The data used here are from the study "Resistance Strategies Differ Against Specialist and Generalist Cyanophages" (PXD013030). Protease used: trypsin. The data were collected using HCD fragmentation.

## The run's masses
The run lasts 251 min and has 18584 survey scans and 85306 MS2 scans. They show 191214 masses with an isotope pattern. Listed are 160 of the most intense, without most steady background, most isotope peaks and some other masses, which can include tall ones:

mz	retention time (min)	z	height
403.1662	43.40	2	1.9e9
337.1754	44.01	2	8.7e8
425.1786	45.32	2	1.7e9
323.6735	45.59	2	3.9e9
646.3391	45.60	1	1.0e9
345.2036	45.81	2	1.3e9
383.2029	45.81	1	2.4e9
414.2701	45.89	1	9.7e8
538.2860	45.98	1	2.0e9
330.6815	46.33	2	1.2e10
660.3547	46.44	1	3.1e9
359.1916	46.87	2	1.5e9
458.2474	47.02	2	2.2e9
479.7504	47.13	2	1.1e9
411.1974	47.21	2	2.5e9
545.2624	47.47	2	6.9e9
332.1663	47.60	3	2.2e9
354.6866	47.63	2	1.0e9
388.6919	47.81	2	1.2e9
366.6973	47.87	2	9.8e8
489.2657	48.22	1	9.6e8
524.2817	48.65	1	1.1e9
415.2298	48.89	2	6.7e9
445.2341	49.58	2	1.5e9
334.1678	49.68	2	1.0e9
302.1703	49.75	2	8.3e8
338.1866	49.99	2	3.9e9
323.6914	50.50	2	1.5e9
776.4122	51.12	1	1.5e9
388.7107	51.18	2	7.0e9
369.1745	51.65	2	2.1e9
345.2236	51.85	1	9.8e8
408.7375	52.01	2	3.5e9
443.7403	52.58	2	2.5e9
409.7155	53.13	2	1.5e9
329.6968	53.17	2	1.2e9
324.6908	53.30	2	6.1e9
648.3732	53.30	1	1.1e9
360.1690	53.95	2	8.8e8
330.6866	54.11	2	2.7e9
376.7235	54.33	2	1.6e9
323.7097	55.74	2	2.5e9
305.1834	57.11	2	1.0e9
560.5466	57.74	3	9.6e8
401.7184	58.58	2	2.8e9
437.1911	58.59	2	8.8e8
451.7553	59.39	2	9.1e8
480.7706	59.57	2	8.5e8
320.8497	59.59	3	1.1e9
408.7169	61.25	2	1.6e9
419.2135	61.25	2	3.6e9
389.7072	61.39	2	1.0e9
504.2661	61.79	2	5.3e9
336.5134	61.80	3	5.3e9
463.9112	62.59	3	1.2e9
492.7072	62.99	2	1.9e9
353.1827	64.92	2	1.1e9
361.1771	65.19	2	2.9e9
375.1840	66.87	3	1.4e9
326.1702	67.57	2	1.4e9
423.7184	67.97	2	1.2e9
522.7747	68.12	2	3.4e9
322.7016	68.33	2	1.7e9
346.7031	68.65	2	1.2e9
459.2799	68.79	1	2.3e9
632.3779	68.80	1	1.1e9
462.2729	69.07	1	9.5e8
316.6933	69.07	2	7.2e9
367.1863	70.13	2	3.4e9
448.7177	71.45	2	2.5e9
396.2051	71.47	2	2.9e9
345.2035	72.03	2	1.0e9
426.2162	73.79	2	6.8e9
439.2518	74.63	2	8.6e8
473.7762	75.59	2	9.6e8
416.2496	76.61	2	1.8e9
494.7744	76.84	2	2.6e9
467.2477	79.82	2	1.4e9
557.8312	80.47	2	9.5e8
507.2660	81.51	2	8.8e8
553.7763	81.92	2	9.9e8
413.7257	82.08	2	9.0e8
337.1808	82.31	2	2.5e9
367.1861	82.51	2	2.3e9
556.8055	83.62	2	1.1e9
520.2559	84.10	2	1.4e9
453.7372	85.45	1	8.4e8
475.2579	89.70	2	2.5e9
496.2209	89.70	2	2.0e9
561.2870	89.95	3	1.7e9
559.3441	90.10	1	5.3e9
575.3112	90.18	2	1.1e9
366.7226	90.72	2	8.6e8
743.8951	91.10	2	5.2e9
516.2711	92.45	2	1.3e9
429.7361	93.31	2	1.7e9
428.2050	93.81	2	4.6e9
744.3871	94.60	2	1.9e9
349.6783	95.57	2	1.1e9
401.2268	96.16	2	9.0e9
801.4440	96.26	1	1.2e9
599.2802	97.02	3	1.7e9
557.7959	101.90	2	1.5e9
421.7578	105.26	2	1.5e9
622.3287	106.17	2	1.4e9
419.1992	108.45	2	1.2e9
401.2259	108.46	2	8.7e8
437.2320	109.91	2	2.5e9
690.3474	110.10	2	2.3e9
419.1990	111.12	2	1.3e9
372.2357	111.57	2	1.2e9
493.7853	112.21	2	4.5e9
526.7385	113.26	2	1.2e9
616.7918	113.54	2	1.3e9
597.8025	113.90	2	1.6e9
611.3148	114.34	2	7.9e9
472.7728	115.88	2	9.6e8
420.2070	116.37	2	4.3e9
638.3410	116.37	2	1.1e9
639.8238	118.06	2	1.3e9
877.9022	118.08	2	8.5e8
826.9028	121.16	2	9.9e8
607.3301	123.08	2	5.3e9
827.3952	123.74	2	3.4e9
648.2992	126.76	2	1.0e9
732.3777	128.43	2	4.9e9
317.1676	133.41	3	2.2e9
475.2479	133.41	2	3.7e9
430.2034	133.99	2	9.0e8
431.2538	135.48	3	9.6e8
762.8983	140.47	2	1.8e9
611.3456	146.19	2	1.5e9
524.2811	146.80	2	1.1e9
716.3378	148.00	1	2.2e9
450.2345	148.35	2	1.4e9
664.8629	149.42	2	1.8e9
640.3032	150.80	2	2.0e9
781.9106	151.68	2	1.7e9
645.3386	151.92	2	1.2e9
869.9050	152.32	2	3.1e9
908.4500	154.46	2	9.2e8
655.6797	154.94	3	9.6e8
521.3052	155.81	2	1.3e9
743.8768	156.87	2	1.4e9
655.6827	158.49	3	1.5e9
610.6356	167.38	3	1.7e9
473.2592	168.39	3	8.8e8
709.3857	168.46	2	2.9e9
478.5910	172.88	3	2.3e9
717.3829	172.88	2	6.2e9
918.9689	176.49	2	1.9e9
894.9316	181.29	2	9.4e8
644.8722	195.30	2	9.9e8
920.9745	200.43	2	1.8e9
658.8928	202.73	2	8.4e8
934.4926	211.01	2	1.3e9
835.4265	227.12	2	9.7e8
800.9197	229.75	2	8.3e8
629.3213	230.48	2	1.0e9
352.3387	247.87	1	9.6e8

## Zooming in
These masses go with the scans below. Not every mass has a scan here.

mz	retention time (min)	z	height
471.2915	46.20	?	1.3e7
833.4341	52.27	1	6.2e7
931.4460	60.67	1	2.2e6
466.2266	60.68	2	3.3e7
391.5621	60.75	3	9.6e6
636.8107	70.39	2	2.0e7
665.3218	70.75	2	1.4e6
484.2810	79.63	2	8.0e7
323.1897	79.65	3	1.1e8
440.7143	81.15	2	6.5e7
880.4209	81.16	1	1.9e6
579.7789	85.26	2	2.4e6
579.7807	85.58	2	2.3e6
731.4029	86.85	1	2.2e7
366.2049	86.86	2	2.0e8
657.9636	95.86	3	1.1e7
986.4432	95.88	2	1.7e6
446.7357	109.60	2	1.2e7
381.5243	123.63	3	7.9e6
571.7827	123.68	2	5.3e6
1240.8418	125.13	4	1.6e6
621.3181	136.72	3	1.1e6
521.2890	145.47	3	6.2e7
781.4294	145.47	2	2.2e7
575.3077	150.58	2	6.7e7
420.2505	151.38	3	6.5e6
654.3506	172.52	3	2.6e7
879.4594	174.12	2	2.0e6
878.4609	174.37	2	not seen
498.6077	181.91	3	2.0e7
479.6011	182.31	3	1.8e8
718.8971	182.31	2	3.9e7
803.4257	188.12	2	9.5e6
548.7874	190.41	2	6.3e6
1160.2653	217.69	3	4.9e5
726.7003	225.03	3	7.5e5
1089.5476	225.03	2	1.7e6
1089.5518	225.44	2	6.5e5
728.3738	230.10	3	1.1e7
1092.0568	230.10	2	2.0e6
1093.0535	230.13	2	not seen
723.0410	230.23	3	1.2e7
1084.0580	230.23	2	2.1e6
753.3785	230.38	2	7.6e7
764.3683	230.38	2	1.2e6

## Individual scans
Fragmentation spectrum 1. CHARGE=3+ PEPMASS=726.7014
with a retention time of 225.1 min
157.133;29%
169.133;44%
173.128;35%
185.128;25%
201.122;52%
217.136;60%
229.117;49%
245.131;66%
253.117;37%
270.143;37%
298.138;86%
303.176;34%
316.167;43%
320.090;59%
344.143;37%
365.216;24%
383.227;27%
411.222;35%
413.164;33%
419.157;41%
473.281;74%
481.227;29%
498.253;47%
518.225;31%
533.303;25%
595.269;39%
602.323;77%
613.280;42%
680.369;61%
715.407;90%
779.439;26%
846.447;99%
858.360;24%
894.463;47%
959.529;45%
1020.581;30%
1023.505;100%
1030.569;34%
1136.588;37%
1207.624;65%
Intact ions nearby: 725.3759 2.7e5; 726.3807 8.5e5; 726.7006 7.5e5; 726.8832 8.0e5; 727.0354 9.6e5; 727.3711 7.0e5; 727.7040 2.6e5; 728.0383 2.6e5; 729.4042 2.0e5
Candidates:
#1 DGM[+15.9949]VVGLGSGSTAALMIEGLGAR, 0.90
Peak labels: 303.176 y3+, 473.281 y5+, 602.323 y6+, 715.407 y7+, 846.447 y8+, 959.529 y9+, 1030.569 y10+, 320.090 b3+, 419.157 b4+, 518.225 b5+, 316.167 int ALM

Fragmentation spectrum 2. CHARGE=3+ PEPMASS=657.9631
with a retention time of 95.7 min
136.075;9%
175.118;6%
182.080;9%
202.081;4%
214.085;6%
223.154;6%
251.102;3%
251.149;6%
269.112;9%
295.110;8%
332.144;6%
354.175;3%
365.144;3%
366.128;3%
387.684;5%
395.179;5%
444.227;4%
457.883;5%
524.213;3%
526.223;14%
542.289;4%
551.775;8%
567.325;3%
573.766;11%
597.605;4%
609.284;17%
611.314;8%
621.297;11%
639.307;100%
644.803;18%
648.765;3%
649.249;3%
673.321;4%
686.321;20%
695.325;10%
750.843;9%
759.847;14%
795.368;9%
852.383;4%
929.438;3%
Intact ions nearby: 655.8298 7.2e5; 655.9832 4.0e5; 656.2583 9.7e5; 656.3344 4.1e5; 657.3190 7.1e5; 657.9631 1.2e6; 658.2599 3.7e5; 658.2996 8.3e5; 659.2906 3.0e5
Candidates:
#1 HIQSNHGLSGDAATEANSY, 0.99
Peak labels: 182.080 y1+, 269.112 y2+, 251.149 b2+, 387.684 b7++, 444.227 b8++, 573.766 b11++, 609.284 b12++, 644.803 b13++, 695.325 b14++, 759.847 b15++, 795.368 b16++, 852.383 b17++, 251.102 y2-H2O+, 365.144 y3-H2O+, 366.128 y3-NH3+, 686.321 b14-H2O++, 750.843 b15-H2O++, 223.154 a2+, 202.081 int SN, 136.075 imm. Y

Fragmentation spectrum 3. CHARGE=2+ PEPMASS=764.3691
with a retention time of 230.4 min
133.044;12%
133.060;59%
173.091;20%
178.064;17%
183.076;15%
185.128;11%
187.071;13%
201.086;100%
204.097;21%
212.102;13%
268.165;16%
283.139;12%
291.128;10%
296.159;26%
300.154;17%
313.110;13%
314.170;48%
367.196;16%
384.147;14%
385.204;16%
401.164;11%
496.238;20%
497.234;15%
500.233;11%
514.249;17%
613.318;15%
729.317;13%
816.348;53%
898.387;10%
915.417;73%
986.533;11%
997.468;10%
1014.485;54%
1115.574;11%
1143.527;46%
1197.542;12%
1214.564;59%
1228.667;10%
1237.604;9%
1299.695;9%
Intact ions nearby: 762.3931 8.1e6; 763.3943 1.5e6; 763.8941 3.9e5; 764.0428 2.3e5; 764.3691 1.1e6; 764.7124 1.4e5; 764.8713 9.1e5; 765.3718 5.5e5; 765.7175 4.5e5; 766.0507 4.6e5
Candidates: no confident match

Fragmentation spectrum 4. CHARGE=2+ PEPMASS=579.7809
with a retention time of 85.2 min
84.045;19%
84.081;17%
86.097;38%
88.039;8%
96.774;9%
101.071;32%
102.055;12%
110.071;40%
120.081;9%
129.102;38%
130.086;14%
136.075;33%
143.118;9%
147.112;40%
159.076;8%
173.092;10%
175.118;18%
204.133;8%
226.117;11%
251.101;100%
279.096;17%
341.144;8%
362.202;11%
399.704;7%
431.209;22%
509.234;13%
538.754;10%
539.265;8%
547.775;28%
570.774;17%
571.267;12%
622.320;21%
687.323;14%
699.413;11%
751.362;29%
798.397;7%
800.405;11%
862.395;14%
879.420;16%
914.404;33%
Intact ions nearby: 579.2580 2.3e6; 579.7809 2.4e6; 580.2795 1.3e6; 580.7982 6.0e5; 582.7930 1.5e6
Candidates:
#1 EASALDLM[+15.9949]HR, 0.90
Peak labels: 175.118 y1+, 687.323 y5+, 800.405 y6+, 341.144 b4-H2O+, 102.055 a1+, 173.092 a2+, 570.774 precursor-H2O++, 571.267 precursor-NH3++, 84.045 imm. E-H2O, 86.097 imm. L/I, 88.039 imm. D, 110.071 imm. H
Likely also present: DYQELM[+15.9949]NTK, 2+, precursor 579.26. Ions: 147.112 y1+, 279.096 b2+, 362.202 y3+, 622.320 y5+, 751.362 y6+, 879.420 y7+

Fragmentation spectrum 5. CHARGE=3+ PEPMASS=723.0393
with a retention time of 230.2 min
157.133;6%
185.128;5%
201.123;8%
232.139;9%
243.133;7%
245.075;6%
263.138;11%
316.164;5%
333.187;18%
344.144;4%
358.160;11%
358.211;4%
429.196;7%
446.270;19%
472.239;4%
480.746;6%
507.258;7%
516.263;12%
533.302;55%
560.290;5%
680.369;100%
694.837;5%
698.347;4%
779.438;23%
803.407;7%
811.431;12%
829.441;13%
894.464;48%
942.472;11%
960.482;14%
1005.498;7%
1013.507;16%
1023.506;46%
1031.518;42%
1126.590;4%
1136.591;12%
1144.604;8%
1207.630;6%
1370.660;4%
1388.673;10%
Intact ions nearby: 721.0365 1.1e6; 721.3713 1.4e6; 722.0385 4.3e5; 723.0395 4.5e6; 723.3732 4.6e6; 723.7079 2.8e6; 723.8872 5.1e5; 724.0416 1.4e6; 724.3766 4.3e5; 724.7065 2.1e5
Candidates:
#1 EVDKPFLMAIEDVFSITGR, 0.99
Peak labels: 232.139 y2+, 333.187 y3+, 446.270 y4+, 533.302 y5+, 680.369 y6+, 779.438 y7+, 894.464 y8+, 1023.506 y9+, 1136.591 y10+, 1207.630 y11+, 344.144 b3+, 472.239 b4+, 829.441 b7+, 960.482 b8+, 480.746 b8++, 1031.518 b9+, 516.263 b9++, 1144.604 b10+, 1388.673 b12+, 694.837 b12++, 316.164 y3-NH3+, 1005.498 y9-H2O+, 560.290 y10-NH3++, 698.347 b6-H2O+, 811.431 b7-H2O+, 942.472 b8-H2O+, 1013.507 b9-H2O+, 507.258 b9-H2O++, 1126.590 b10-H2O+, 1370.660 b12-H2O+, 201.123 a2+, 157.133 int AI-CO, 185.128 int AI, 243.133 int IE, 245.075 int ED, 358.160 int IED, 358.211 int PFL, 429.196 int AIED

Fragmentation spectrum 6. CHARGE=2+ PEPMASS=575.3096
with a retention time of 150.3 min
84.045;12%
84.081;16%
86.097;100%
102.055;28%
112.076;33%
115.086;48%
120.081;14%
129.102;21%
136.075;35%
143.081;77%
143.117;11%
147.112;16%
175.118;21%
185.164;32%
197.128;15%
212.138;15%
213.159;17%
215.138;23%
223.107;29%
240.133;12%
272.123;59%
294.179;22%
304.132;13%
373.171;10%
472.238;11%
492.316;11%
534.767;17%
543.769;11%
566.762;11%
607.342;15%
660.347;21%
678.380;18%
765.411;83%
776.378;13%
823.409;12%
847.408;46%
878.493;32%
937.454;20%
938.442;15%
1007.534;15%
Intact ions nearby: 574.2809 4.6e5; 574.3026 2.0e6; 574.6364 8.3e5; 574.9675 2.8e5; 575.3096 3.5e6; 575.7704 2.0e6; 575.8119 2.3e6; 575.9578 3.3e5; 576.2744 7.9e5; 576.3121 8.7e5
Candidates:
#1 AAEISADVVFK, 0.99
Peak labels: 147.112 y1+, 294.179 y2+, 492.316 y4+, 607.342 y5+, 678.380 y6+, 765.411 y7+, 878.493 y8+, 1007.534 y9+, 143.081 b2+, 272.123 b3+, 472.238 b5+, 129.102 y1-H2O+, 115.086 a2+, 373.171 int SADV, 84.045 imm. E-H2O, 84.081 imm. K-NH3, 86.097 imm. L/I, 102.055 imm. E, 120.081 imm. F

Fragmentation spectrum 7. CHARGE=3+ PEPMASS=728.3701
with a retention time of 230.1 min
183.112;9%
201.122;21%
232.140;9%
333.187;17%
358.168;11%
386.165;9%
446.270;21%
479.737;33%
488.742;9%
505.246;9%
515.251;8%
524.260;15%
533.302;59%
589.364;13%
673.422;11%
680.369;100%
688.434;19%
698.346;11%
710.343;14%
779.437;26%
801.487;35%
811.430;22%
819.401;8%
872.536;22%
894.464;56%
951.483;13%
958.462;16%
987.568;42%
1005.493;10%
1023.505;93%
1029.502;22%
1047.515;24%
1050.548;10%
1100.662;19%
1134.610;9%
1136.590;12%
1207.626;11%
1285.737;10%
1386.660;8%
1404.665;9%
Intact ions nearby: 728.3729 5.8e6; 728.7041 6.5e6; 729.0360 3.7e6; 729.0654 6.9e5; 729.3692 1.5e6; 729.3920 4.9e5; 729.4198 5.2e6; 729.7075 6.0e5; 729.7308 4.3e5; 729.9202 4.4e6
Relative to scan 5, this peptide measures about 15.99 Da heavier. The peaks in common include scan 5's y4+, y5+, y6+, y7+, y8+, y9+, y10+ and y11+. Moved by the same mass, divided by the ion's charge: that scan's b8++ to 488.742, b9+ to 1047.515, b9++ to 524.260, b12+ to 1404.665.
Candidates:
#1 EVDKPFLM[+15.9949]AIEDVFSITGR, 0.99
Peak labels: 232.140 y2+, 333.187 y3+, 446.270 y4+, 533.302 y5+, 680.369 y6+, 779.437 y7+, 894.464 y8+, 1023.505 y9+, 1136.590 y10+, 1207.626 y11+, 488.742 b8++, 1047.515 b9+, 524.260 b9++, 1404.665 b12+, 1005.493 y9-H2O+, 698.346 b6-H2O+, 811.430 b7-H2O+, 958.462 b8-H2O+, 479.737 b8-H2O++, 1029.502 b9-H2O+, 515.251 b9-H2O++, 1386.660 b12-H2O+, 201.122 a2+, 505.246 int PFLM[+15.9949]

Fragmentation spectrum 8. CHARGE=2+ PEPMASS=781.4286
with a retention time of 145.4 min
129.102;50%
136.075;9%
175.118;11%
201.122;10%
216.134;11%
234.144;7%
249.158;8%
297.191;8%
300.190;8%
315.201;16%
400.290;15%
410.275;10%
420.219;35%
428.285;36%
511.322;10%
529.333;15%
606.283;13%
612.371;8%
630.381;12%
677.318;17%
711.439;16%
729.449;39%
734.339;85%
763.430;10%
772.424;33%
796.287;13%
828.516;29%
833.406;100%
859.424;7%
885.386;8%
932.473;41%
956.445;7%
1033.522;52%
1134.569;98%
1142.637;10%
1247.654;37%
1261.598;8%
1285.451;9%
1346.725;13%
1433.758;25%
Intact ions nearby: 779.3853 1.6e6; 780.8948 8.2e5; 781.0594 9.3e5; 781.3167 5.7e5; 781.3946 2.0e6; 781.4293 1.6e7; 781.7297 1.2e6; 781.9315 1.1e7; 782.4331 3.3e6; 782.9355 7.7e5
Candidates:
#1 KSVITTVVGAADSASR, 0.99
Peak labels: 175.118 y1+, 420.219 y4+, 606.283 y6+, 677.318 y7+, 734.339 y8+, 833.406 y9+, 932.473 y10+, 1033.522 y11+, 1134.569 y12+, 1247.654 y13+, 1346.725 y14+, 1433.758 y15+, 216.134 b2+, 315.201 b3+, 428.285 b4+, 529.333 b5+, 630.381 b6+, 729.449 b7+, 828.516 b8+, 1142.637 b12+, 297.191 b3-H2O+, 410.275 b4-H2O+, 511.322 b5-H2O+, 612.371 b6-H2O+, 711.439 b7-H2O+, 400.290 a4+, 772.424 precursor-H2O++, 201.122 int TV, 300.190 int SVI

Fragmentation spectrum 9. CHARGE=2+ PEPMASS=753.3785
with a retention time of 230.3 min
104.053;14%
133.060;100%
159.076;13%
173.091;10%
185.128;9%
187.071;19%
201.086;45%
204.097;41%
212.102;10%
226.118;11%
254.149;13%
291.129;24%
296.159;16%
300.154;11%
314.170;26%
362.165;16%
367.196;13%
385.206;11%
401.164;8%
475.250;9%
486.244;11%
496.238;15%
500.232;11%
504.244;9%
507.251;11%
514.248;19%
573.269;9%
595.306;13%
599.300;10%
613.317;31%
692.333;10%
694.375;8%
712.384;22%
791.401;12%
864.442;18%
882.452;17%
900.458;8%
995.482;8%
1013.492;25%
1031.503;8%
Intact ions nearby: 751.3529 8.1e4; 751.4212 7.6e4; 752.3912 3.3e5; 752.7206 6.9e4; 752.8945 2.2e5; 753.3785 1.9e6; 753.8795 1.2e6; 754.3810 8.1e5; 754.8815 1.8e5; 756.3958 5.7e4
Candidates:
#1 EAIAEVVSTMLASAN, 0.99
Peak labels: 133.060 y1+, 204.097 y2+, 291.129 y3+, 362.165 y4+, 475.250 y5+, 201.086 b2+, 314.170 b3+, 385.206 b4+, 514.248 b5+, 613.317 b6+, 712.384 b7+, 900.458 b9+, 1031.503 b10+, 187.071 y2-NH3+, 296.159 b3-H2O+, 367.196 b4-H2O+, 496.238 b5-H2O+, 595.306 b6-H2O+, 694.375 b7-H2O+, 882.452 b9-H2O+, 1013.492 b10-H2O+, 173.091 a2+, 159.076 int AS, 185.128 int AI, 300.154 int AEV, 104.053 imm. M

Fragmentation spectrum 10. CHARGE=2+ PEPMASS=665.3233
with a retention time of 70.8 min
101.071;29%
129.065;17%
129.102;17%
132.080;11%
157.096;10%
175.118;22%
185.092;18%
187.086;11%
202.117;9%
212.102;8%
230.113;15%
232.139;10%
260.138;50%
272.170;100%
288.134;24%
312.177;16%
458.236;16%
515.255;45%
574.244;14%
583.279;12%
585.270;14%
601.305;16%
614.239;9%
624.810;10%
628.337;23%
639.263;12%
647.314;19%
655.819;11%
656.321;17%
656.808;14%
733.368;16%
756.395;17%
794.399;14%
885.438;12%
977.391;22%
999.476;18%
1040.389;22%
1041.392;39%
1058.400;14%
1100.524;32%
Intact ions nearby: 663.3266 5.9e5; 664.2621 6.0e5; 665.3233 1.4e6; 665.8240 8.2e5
Candidates:
#1 [+57.0215]-ATTNEQLGPEGR, 0.85
Peak labels: 175.118 y1+, 232.139 y2+, 458.236 y4+, 515.255 y5+, 628.337 y6+, 756.395 y7+, 885.438 y8+, 999.476 y9+, 1100.524 y10+, 129.065 b1+, 230.113 b2+, 574.244 b5+, 212.102 b2-H2O+, 101.071 a1+, 202.117 a2+, 656.321 precursor-H2O++, 656.808 precursor-NH3++

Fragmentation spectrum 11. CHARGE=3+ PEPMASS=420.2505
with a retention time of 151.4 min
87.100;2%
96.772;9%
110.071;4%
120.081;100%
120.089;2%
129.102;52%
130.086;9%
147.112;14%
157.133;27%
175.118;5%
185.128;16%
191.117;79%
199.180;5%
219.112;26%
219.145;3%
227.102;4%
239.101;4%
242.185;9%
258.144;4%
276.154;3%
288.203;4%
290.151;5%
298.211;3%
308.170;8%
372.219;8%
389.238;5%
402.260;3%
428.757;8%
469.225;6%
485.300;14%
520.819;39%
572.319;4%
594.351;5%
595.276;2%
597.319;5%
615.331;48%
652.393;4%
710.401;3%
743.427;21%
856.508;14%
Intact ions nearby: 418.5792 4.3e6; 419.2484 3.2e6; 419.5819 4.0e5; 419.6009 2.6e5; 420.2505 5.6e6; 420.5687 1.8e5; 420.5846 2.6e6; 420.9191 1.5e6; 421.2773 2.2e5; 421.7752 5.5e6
Candidates:
#1 AFALLKPELEK, 0.99
Peak labels: 147.112 y1+, 276.154 y2+, 389.238 y3+, 615.331 y5+, 308.170 y5++, 743.427 y6+, 372.219 y6++, 856.508 y7+, 428.757 y7++, 485.300 y8++, 520.819 y9++, 594.351 y10++, 219.112 b2+, 290.151 b3+, 129.102 y1-H2O+, 130.086 y1-NH3+, 258.144 y2-H2O+, 597.319 y5-H2O+, 191.117 a2+, 157.133 int AL-CO, 185.128 int AL, 227.102 int PE, 242.185 int LK, 298.211 int ALL, 469.225 int PELE, 120.081 imm. F

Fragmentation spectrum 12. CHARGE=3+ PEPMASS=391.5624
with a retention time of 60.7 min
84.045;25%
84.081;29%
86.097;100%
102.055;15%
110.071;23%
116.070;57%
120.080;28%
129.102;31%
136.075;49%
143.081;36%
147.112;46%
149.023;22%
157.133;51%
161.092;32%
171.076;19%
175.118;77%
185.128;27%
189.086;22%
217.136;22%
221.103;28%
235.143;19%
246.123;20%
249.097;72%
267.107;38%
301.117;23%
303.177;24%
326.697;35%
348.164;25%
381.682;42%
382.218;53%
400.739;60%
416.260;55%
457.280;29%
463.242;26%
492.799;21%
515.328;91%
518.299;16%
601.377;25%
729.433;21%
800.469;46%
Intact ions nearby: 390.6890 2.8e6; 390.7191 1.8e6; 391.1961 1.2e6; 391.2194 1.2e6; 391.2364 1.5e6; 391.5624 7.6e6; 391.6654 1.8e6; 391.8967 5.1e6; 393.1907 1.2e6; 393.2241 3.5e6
Candidates:
#1 STAIAQQK[+57.0215]IR, 0.70
Peak labels: 175.118 y1+, 601.377 y4+, 729.433 y5+, 800.469 y6+, 400.739 y6++, 457.280 y7++, 492.799 y8++, 189.086 b2+, 171.076 b2-H2O+, 161.092 a2+, 84.045 imm. Q-NH3, 86.097 imm. L/I

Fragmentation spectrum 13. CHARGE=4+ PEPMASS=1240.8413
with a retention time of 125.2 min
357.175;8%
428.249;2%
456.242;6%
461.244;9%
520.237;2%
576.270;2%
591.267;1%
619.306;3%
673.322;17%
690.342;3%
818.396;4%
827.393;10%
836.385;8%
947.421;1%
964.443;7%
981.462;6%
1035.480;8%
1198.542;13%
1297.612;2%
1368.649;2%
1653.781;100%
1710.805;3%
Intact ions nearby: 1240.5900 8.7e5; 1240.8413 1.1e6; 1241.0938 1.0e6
Candidates: no peptide assigned

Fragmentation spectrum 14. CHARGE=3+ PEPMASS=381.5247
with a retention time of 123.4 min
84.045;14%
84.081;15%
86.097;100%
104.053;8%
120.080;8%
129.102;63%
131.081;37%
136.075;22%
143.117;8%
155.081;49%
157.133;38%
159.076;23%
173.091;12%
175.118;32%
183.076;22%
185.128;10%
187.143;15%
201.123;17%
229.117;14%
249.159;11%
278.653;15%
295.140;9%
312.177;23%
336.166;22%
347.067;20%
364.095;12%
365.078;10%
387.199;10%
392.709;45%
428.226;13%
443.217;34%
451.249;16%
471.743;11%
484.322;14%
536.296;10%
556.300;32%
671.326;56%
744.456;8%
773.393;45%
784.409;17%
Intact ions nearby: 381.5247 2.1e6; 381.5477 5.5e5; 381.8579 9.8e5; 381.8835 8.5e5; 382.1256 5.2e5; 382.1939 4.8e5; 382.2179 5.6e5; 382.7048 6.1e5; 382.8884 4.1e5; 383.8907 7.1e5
Against scan 4, the neutral mass is about 15.99 Da lighter. Recurring here: scan 4's y1+. Moved by the same mass: scan 4's y5+ to 671.326, y6+ to 784.409.
Candidates:
#1 EASALDLMHR, 0.99
Peak labels: 175.118 y1+, 312.177 y2+, 443.217 y3+, 556.300 y4+, 278.653 y4++, 671.326 y5+, 336.166 y5++, 784.409 y6+, 392.709 y6++, 428.226 y7++, 471.743 y8++, 183.076 b2-H2O+, 173.091 a2+, 131.081 int AS-CO, 157.133 int AL-CO, 159.076 int AS, 185.128 int AL, 201.123 int LD-CO, 229.117 int LD, 84.045 imm. E-H2O, 86.097 imm. L/I, 104.053 imm. M

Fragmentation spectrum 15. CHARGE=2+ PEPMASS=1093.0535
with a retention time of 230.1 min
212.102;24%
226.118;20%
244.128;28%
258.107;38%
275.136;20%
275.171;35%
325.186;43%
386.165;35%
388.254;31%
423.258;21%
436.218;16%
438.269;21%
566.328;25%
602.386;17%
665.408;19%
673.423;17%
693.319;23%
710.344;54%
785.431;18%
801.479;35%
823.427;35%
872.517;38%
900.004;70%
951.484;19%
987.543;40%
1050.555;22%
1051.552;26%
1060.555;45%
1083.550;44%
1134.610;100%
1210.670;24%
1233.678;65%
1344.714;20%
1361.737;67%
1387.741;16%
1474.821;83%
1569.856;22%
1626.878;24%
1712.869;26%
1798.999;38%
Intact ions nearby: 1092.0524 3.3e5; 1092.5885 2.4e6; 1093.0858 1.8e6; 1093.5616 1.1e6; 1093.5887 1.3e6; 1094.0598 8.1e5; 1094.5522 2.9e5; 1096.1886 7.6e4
Candidates:
#1 EVDKPFLM[+15.9949]AIEDVFSITGR isolated at M+2, 0.50
Peak labels: 1083.550 precursor-NH3++

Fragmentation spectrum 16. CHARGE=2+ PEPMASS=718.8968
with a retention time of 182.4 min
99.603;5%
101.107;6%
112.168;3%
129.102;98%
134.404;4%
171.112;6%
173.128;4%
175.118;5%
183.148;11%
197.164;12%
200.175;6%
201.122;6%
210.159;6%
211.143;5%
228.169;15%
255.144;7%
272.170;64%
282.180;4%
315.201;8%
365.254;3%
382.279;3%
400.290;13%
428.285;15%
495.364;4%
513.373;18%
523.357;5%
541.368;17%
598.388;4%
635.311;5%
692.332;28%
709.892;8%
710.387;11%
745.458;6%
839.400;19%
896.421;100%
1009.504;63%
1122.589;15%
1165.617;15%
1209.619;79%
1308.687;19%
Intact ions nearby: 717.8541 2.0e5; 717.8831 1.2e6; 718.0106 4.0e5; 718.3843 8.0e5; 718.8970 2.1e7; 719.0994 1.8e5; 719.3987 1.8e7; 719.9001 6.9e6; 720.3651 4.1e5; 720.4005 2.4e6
Candidates:
#1 KVSILGFGSFEPR, 0.99
Peak labels: 175.118 y1+, 272.170 y2+, 635.311 y5+, 692.332 y6+, 839.400 y7+, 896.421 y8+, 1009.504 y9+, 1122.589 y10+, 1209.619 y11+, 1308.687 y12+, 228.169 b2+, 315.201 b3+, 428.285 b4+, 541.368 b5+, 598.388 b6+, 745.458 b7+, 1165.617 b11+, 255.144 y2-NH3+, 210.159 b2-H2O+, 211.143 b2-NH3+, 523.357 b5-H2O+, 101.107 a1+, 200.175 a2+, 400.290 a4+, 513.373 a5+, 709.892 precursor-H2O++, 710.387 precursor-NH3++, 171.112 int LG, 173.128 int SI-CO, 201.122 int SI

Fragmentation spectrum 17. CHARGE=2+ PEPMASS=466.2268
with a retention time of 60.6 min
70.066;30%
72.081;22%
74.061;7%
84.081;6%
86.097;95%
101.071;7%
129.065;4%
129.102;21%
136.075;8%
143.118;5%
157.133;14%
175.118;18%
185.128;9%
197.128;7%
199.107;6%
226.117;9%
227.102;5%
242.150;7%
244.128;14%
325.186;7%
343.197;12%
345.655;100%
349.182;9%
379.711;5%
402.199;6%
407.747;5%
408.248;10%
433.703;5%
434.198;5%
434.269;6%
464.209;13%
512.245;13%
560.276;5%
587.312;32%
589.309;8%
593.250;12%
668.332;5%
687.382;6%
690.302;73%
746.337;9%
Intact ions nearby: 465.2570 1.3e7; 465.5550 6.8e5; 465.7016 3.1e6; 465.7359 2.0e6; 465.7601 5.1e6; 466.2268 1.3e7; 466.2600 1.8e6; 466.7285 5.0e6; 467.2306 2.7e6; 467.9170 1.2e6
Candidates:
#1 GALPEDSSR, 0.99
Peak labels: 175.118 y1+, 349.182 y3+, 464.209 y4+, 593.250 y5+, 690.302 y6+, 345.655 y6++, 402.199 y7++, 129.065 b2+, 242.150 b3+, 101.071 a2+, 157.133 int AL-CO, 185.128 int AL, 199.107 int PE-CO, 227.102 int PE, 70.066 imm. P, 86.097 imm. L/I

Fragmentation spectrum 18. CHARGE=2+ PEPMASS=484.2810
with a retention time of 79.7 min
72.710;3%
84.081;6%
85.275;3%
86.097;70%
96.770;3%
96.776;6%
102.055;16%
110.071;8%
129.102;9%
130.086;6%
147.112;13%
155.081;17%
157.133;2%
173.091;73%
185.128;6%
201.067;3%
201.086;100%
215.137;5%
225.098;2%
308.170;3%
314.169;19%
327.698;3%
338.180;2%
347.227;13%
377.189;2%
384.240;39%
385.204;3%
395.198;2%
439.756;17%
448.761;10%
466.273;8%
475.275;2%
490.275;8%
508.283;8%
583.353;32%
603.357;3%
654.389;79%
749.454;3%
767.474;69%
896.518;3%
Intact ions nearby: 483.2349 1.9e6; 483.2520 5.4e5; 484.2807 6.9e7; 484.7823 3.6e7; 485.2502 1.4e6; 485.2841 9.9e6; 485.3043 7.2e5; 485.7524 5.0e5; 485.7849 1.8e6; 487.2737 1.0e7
Candidates:
#1 AEIAVHSLK, 0.99
Peak labels: 147.112 y1+, 347.227 y3+, 583.353 y5+, 654.389 y6+, 327.698 y6++, 767.474 y7+, 384.240 y7++, 896.518 y8+, 448.761 y8++, 201.086 b2+, 314.169 b3+, 385.204 b4+, 129.102 y1-H2O+, 130.086 y1-NH3+, 466.273 y4-H2O+, 439.756 y8-H2O++, 173.091 a2+, 475.275 precursor-H2O++, 157.133 int IA-CO, 185.128 int IA, 225.098 int HS, 308.170 int AVH, 338.180 int HSL, 84.081 imm. K-NH3, 86.097 imm. L/I, 102.055 imm. E, 110.071 imm. H

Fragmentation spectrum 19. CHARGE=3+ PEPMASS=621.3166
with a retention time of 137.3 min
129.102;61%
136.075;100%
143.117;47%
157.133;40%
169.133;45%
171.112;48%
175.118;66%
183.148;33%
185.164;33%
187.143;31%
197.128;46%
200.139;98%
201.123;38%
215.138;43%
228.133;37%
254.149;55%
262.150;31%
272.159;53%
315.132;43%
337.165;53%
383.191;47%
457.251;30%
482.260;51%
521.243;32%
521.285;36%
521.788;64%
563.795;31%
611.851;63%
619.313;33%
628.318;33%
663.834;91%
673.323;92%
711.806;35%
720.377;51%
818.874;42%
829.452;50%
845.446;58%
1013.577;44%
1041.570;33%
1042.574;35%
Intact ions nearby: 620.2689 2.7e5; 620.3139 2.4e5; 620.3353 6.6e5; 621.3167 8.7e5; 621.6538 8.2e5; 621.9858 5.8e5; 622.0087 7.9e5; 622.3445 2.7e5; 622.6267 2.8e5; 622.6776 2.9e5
Candidates:
#1 KIEPGVWTDSNIAQM[+15.9949]R isolated at M+1, 0.40
Peak labels: 175.118 y1+, 521.243 y4+, 457.251 y4-CH4SO+, 254.149 b5-H2O++

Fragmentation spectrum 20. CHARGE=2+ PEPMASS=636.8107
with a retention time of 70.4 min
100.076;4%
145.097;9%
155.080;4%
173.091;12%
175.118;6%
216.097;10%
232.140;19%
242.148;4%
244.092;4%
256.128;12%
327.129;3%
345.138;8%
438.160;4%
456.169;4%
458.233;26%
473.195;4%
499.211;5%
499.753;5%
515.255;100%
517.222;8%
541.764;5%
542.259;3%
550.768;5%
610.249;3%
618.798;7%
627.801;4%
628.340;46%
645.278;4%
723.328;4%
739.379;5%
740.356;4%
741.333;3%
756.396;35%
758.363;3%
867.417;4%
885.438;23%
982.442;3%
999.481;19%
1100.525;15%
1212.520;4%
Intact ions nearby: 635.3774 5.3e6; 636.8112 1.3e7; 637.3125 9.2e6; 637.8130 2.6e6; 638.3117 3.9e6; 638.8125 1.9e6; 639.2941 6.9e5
Against scan 10, the neutral mass is about 57.03 Da lighter. Recurring here: that scan's y2+, y4+, y5+, y6+, y7+, y8+, y9+ and y10+. Shifted by that mass: that scan's b2+ to 173.091, b5+ to 517.222.
Candidates:
#1 ATTNEQLGPEGR, 0.99
Peak labels: 175.118 y1+, 232.140 y2+, 458.233 y4+, 515.255 y5+, 628.340 y6+, 756.396 y7+, 885.438 y8+, 999.481 y9+, 1100.525 y10+, 550.768 y10++, 173.091 b2+, 517.222 b5+, 645.278 b6+, 758.363 b7+, 541.764 y10-H2O++, 542.259 y10-NH3++, 155.080 b2-H2O+, 256.128 b3-H2O+, 499.211 b5-H2O+, 740.356 b7-H2O+, 741.333 b7-NH3+, 145.097 a2+, 627.801 precursor-H2O++, 216.097 int TN, 242.148 int QL, 244.092 int NE, 327.129 int TNE-H2O, 345.138 int TNE, 473.195 int TNEQ

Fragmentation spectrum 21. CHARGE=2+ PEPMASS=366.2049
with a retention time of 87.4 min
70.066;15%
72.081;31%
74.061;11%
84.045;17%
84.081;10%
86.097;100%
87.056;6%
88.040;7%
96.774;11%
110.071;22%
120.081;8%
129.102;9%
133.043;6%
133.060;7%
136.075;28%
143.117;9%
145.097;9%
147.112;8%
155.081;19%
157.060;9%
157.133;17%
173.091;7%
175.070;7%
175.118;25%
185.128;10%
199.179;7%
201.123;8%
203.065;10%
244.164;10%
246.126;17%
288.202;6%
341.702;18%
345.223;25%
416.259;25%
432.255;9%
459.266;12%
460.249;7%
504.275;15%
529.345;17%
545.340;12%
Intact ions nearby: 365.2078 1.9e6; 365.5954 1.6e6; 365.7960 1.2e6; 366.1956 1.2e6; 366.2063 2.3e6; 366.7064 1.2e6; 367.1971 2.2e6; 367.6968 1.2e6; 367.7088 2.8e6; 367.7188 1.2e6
Candidates:
#1 SDLAGLR, 0.98
Peak labels: 175.118 y1+, 288.202 y2+, 345.223 y3+, 416.259 y4+, 529.345 y5+, 203.065 b2+, 175.070 a2+, 86.097 imm. L/I, 88.040 imm. D

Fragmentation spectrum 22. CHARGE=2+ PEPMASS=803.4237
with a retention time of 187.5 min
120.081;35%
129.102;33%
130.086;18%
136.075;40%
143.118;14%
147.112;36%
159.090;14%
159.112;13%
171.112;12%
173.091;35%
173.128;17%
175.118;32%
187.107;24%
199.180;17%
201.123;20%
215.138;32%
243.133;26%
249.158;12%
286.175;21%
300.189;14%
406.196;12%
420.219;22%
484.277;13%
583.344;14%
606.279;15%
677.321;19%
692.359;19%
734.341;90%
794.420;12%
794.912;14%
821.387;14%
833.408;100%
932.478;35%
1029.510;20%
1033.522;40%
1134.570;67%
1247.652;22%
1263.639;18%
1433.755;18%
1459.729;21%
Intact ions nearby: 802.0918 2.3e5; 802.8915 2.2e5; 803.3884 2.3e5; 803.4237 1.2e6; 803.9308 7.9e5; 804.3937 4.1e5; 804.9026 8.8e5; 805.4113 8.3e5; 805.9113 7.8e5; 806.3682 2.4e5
Candidates:
#1 DKVPVVFGGWTSASR, 0.45
Peak labels: 175.118 y1+, 420.219 y4+, 821.387 y8+, 1263.639 y12+, 794.420 precursor-H2O++, 794.912 precursor-NH3++, 120.081 imm. F, 159.090 imm. W

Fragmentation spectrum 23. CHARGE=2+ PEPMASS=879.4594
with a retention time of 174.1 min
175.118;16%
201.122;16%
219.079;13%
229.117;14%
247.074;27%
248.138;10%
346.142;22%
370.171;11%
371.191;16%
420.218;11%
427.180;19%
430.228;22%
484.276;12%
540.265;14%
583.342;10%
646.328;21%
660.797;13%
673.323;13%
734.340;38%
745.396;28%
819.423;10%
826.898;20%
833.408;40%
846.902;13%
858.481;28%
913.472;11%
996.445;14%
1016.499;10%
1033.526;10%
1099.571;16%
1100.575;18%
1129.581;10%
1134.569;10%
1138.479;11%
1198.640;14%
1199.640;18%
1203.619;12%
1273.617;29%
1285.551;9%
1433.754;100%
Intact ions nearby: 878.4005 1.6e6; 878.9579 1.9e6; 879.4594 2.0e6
Candidates:
#1 DLESIVSVQVQQPDAK isolated at M+2, 0.90
Peak labels: 430.228 y4+, 913.472 y8+, 1099.571 y10+, 229.117 b2+, 427.180 b4-H2O+, 540.265 b5-H2O+, 201.122 a2+, 1100.575 y10+ 13C

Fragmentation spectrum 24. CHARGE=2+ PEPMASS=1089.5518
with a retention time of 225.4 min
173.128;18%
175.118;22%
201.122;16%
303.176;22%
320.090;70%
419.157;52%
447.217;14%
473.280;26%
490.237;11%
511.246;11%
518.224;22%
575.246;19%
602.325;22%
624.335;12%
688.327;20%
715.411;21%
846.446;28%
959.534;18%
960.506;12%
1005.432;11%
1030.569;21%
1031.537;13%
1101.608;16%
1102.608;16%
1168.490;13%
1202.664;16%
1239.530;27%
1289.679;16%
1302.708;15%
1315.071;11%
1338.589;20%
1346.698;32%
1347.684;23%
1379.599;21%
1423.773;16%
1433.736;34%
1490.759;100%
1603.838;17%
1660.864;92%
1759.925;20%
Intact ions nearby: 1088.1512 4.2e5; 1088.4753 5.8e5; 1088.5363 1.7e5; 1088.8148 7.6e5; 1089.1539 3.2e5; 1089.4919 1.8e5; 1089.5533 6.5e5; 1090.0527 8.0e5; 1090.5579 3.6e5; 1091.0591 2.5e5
Same neutral mass as scan 1, at another charge and at about the same time. Recurring here: scan 1's b5+, y3+, y5+, y6+, y7+, y8+, y9+ and y10+.
Candidates:
#1 DGM[+15.9949]VVGLGSGSTAALMIEGLGAR, 0.90
Peak labels: 175.118 y1+, 303.176 y3+, 473.280 y5+, 602.325 y6+, 715.411 y7+, 846.446 y8+, 959.534 y9+, 1030.569 y10+, 1101.608 y11+, 1202.664 y12+, 1289.679 y13+, 1346.698 y14+, 1433.736 y15+, 1490.759 y16+, 1603.838 y17+, 1660.864 y18+, 1759.925 y19+, 320.090 b3+, 419.157 b4+, 518.224 b5+, 575.246 b6+, 688.327 b7+, 511.246 b6-CH4SO+, 624.335 b7-CH4SO+, 1102.608 y11+ 13C

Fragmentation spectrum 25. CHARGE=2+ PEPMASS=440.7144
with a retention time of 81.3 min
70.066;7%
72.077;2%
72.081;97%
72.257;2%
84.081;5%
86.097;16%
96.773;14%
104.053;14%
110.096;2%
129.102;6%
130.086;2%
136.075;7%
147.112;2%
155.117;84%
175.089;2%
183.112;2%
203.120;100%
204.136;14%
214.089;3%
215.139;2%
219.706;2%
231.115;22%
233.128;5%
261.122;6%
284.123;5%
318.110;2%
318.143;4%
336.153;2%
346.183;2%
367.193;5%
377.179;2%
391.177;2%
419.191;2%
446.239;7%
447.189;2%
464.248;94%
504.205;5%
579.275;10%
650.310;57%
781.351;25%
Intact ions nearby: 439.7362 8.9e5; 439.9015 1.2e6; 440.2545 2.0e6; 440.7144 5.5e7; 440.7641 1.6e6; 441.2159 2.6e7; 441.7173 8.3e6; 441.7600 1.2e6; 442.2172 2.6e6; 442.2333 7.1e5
Candidates:
#1 VMADPYGK, 0.99
Peak labels: 147.112 y1+, 204.136 y2+, 367.193 y3+, 464.248 y4+, 579.275 y5+, 650.310 y6+, 781.351 y7+, 391.177 y7++, 231.115 b2+, 129.102 y1-H2O+, 130.086 y1-NH3+, 446.239 y4-H2O+, 203.120 a2+, 233.128 int PY-CO, 261.122 int PY, 284.123 int ADP, 318.110 int MAD, 318.143 int PYG, 70.066 imm. P, 72.081 imm. V, 84.081 imm. K-NH3, 104.053 imm. M, 136.075 imm. Y

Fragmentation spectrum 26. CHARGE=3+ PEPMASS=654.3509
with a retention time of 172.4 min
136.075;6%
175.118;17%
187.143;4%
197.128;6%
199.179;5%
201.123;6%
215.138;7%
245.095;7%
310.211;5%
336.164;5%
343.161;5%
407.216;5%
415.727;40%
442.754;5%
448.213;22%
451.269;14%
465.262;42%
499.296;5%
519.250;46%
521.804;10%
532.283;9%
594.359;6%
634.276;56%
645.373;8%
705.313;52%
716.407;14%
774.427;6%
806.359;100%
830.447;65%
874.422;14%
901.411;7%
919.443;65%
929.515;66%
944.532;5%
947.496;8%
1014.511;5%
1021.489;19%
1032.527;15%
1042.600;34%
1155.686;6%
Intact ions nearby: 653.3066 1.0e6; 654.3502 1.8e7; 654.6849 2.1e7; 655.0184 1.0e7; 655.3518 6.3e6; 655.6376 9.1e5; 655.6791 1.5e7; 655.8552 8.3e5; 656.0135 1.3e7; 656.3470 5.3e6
Candidates:
#1 PTHPVLANVLLTADAGTDR, 0.99
Peak labels: 175.118 y1+, 448.213 y4+, 519.250 y5+, 634.276 y6+, 705.313 y7+, 806.359 y8+, 919.443 y9+, 1032.527 y10+, 336.164 b3+, 532.283 b5+, 645.373 b6+, 716.407 b7+, 830.447 b8+, 415.727 b8++, 929.515 b9+, 465.262 b9++, 1042.600 b10+, 521.804 b10++, 1155.686 b11+, 1014.511 y10-H2O+, 407.216 b8-NH3++, 187.143 int LT-CO, 197.128 int PV, 215.138 int LT, 310.211 int PVL, 594.359 int PVLANV

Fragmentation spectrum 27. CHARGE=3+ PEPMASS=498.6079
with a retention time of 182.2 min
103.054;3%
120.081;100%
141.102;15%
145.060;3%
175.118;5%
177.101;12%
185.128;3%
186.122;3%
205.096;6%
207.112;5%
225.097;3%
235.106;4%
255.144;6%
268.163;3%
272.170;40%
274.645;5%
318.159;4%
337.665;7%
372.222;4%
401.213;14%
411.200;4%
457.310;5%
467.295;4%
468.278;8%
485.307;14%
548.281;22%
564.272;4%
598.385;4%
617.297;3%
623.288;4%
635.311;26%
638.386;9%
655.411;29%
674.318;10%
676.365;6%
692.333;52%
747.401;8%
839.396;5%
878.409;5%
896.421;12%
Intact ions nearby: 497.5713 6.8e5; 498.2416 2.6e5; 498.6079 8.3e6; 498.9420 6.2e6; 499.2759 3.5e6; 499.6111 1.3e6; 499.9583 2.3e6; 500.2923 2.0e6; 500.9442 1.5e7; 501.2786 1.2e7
Against scan 16, this peptide measures about 57.02 Da heavier. Recurring here: that scan's y1+, y2+, y5+, y6+, y7+ and y8+. Moved by the same mass: that scan's b3+ to 372.222, b4+ to 485.307, b5+ to 598.385, b6+ to 655.411.
Candidates:
#1 [+57.0215]-KVSILGFGSFEPR, 0.85
#2 K[+57.0215]VSILGFGSFEPR, 0.05
Peak labels for the leading candidate: 175.118 y1+, 272.170 y2+, 401.213 y3+, 548.281 y4+, 274.645 y4++, 635.311 y5+, 318.159 y5++, 692.333 y6+, 839.396 y7+, 896.421 y8+, 186.122 b1+, 372.222 b3+, 485.307 b4+, 598.385 b5+, 655.411 b6+, 255.144 y2-NH3+, 617.297 y5-H2O+, 674.318 y6-H2O+, 337.665 y6-H2O++, 411.200 y7-H2O++, 878.409 y8-H2O+, 268.163 b2-NH3+, 467.295 b4-H2O+, 468.278 b4-NH3+, 638.386 b6-NH3+, 457.310 a4+, 747.401 precursor++, 145.060 int GS, 177.101 int GF-CO, 205.096 int GF, 207.112 int SF-CO, 235.106 int SF, 120.081 imm. F

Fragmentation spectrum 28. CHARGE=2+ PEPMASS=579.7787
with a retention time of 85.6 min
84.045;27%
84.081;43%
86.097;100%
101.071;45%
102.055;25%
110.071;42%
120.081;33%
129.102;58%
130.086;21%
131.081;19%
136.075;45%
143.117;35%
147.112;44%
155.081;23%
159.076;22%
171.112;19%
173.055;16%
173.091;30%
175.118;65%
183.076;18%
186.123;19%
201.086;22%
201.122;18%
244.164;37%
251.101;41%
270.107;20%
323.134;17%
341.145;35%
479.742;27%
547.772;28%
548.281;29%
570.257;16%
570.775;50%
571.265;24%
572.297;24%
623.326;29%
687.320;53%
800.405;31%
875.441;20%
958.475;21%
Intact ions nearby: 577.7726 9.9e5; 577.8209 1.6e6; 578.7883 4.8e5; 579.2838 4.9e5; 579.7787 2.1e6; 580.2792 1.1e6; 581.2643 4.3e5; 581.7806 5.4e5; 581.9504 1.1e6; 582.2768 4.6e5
Same precursor as scan 4 and at about the same time. The peaks in common include scan 4's y1+, y5+ and y6+.
Candidates:
#1 EASALDLM[+15.9949]HR, 0.99
Peak labels: 175.118 y1+, 572.297 y4+, 687.320 y5+, 800.405 y6+, 958.475 y8+, 479.742 y8++, 201.086 b2+, 623.326 y5-CH4SO+, 183.076 b2-H2O+, 270.107 b3-H2O+, 341.145 b4-H2O+, 102.055 a1+, 173.091 a2+, 570.775 precursor-H2O++, 571.265 precursor-NH3++, 131.081 int AS-CO, 159.076 int AS, 84.045 imm. E-H2O, 86.097 imm. L/I, 110.071 imm. H

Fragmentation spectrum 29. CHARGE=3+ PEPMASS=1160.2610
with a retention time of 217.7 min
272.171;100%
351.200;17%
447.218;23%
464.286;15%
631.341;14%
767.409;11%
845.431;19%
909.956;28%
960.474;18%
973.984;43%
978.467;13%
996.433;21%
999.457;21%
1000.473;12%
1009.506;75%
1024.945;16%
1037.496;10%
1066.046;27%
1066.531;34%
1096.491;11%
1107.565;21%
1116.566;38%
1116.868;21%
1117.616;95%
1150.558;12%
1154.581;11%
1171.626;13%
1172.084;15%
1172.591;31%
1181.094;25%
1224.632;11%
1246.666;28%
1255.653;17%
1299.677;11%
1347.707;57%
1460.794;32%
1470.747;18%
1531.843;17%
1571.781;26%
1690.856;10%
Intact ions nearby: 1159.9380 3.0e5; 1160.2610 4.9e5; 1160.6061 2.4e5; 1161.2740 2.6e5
Candidates:
#1 VILAESQGHHVQFSGVEQALTEPDTNLLLFGK isolated at M+1, 0.90
Peak labels: 351.200 y3+, 464.286 y4+, 1117.616 y10+, 1246.666 y11+, 1347.707 y12+, 1460.794 y13+, 1531.843 y14+, 1171.626 b11+, 1299.677 b12+, 845.431 b16++, 909.956 b17++, 973.984 b18++, 1009.506 b19++, 1066.046 b20++, 1116.566 b21++, 1181.094 b22++, 1154.581 b11-NH3+, 1107.565 b21-H2O++, 1172.084 b22-H2O++, 1172.591 b22-NH3++

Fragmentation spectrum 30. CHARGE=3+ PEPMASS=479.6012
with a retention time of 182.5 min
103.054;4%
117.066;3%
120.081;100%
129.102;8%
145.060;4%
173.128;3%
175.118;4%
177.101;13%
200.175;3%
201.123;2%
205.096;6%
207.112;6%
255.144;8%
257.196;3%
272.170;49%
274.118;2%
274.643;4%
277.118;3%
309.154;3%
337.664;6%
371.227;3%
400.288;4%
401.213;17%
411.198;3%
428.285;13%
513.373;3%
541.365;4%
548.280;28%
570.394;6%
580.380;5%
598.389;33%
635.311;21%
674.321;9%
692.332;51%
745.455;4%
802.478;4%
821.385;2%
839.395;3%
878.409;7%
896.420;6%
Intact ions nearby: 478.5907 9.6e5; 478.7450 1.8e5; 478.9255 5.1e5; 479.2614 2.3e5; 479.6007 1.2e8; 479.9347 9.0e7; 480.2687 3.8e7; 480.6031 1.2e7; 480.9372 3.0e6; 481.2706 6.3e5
Same neutral mass as scan 16, at another charge and at about the same time. Recurring here: scan 16's b6+, b7+, y1+, y2+, y5+, y6+, y7+ and y8+.
Candidates:
#1 KVSILGFGSFEPR, 0.99
Peak labels: 175.118 y1+, 272.170 y2+, 401.213 y3+, 548.280 y4+, 274.643 y4++, 635.311 y5+, 692.332 y6+, 839.395 y7+, 896.420 y8+, 428.285 b4+, 541.365 b5+, 598.389 b6+, 745.455 b7+, 802.478 b8+, 255.144 y2-NH3+, 309.154 y5-H2O++, 674.321 y6-H2O+, 337.664 y6-H2O++, 821.385 y7-H2O+, 411.198 y7-H2O++, 878.409 y8-H2O+, 580.380 b6-H2O+, 200.175 a2+, 400.288 a4+, 513.373 a5+, 570.394 a6+, 117.066 int GS-CO, 145.060 int GS, 173.128 int SI-CO, 177.101 int GF-CO, 201.123 int SI, 205.096 int GF, 277.118 int FE, 371.227 int SILG, 120.081 imm. F

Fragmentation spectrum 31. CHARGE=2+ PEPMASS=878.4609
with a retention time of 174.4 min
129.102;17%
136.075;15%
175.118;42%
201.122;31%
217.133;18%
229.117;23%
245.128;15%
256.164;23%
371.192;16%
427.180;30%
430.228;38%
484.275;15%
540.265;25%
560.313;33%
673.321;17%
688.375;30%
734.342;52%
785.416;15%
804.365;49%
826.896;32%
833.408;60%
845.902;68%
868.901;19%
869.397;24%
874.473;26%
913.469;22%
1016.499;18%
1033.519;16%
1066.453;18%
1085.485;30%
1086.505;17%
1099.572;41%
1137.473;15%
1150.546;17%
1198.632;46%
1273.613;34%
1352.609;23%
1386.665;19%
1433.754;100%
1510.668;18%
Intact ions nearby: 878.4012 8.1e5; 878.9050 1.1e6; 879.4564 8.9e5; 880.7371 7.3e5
Candidates:
#1 DLESIVSVQVQQPDAK, 0.90
Peak labels: 430.228 y4+, 785.416 y7+, 913.469 y8+, 1099.572 y10+, 229.117 b2+, 1198.632 b11+, 129.102 y1-H2O+, 427.180 b4-H2O+, 540.265 b5-H2O+, 201.122 a2+

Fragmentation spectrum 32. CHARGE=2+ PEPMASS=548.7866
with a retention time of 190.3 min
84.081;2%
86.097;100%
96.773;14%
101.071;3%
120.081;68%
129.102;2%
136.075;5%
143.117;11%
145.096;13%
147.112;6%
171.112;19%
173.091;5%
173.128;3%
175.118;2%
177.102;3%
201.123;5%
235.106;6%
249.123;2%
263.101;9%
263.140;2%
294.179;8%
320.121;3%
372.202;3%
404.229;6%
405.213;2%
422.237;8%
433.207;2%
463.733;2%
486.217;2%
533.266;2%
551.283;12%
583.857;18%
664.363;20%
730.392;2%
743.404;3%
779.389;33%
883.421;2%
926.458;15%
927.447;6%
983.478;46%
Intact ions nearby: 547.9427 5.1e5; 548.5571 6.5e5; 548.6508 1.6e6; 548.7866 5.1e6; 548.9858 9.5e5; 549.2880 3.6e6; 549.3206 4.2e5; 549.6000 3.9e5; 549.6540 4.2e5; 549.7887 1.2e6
Candidates: no reliable match

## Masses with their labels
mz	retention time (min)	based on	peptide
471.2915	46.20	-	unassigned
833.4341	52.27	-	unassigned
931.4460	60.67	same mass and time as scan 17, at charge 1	GALPEDSSR
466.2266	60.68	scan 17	GALPEDSSR
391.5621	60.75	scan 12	STAIAQQK[+57.0215]IR (uncertain)
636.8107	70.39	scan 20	ATTNEQLGPEGR
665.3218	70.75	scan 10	[+57.0215]-ATTNEQLGPEGR
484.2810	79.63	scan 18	AEIAVHSLK
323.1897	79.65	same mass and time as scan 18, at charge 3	AEIAVHSLK
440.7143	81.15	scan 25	VMADPYGK
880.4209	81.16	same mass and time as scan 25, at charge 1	VMADPYGK
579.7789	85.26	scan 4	EASALDLM[+15.9949]HR
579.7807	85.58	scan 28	EASALDLM[+15.9949]HR
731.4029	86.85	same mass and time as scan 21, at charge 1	SDLAGLR
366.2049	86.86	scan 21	SDLAGLR
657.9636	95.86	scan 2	HIQSNHGLSGDAATEANSY
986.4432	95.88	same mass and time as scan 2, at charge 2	HIQSNHGLSGDAATEANSY
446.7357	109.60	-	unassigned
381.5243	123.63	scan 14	EASALDLMHR
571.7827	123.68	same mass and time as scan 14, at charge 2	EASALDLMHR
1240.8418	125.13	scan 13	unassigned
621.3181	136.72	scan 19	KIEPGVWTDSNIAQM[+15.9949]R isolated at M+1 (only a guess)
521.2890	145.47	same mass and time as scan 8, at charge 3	KSVITTVVGAADSASR
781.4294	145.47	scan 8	KSVITTVVGAADSASR
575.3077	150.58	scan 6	AAEISADVVFK
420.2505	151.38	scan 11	AFALLKPELEK
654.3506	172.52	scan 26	PTHPVLANVLLTADAGTDR
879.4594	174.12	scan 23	DLESIVSVQVQQPDAK isolated at M+2
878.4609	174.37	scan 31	DLESIVSVQVQQPDAK
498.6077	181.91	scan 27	[+57.0215]-KVSILGFGSFEPR (site uncertain)
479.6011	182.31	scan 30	KVSILGFGSFEPR
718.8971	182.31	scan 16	KVSILGFGSFEPR
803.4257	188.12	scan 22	DKVPVVFGGWTSASR (only a guess)
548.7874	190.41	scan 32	unassigned
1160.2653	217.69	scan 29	VILAESQGHHVQFSGVEQALTEPDTNLLLFGK isolated at M+1
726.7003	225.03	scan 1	DGM[+15.9949]VVGLGSGSTAALMIEGLGAR
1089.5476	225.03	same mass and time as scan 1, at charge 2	DGM[+15.9949]VVGLGSGSTAALMIEGLGAR
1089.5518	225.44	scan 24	DGM[+15.9949]VVGLGSGSTAALMIEGLGAR
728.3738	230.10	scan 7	EVDKPFLM[+15.9949]AIEDVFSITGR
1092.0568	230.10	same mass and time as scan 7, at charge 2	EVDKPFLM[+15.9949]AIEDVFSITGR
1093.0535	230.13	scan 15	EVDKPFLM[+15.9949]AIEDVFSITGR isolated at M+2 (only a guess)
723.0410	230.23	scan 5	EVDKPFLMAIEDVFSITGR
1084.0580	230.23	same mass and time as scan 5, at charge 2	EVDKPFLMAIEDVFSITGR
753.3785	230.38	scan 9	EAIAEVVSTMLASAN
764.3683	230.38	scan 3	unassigned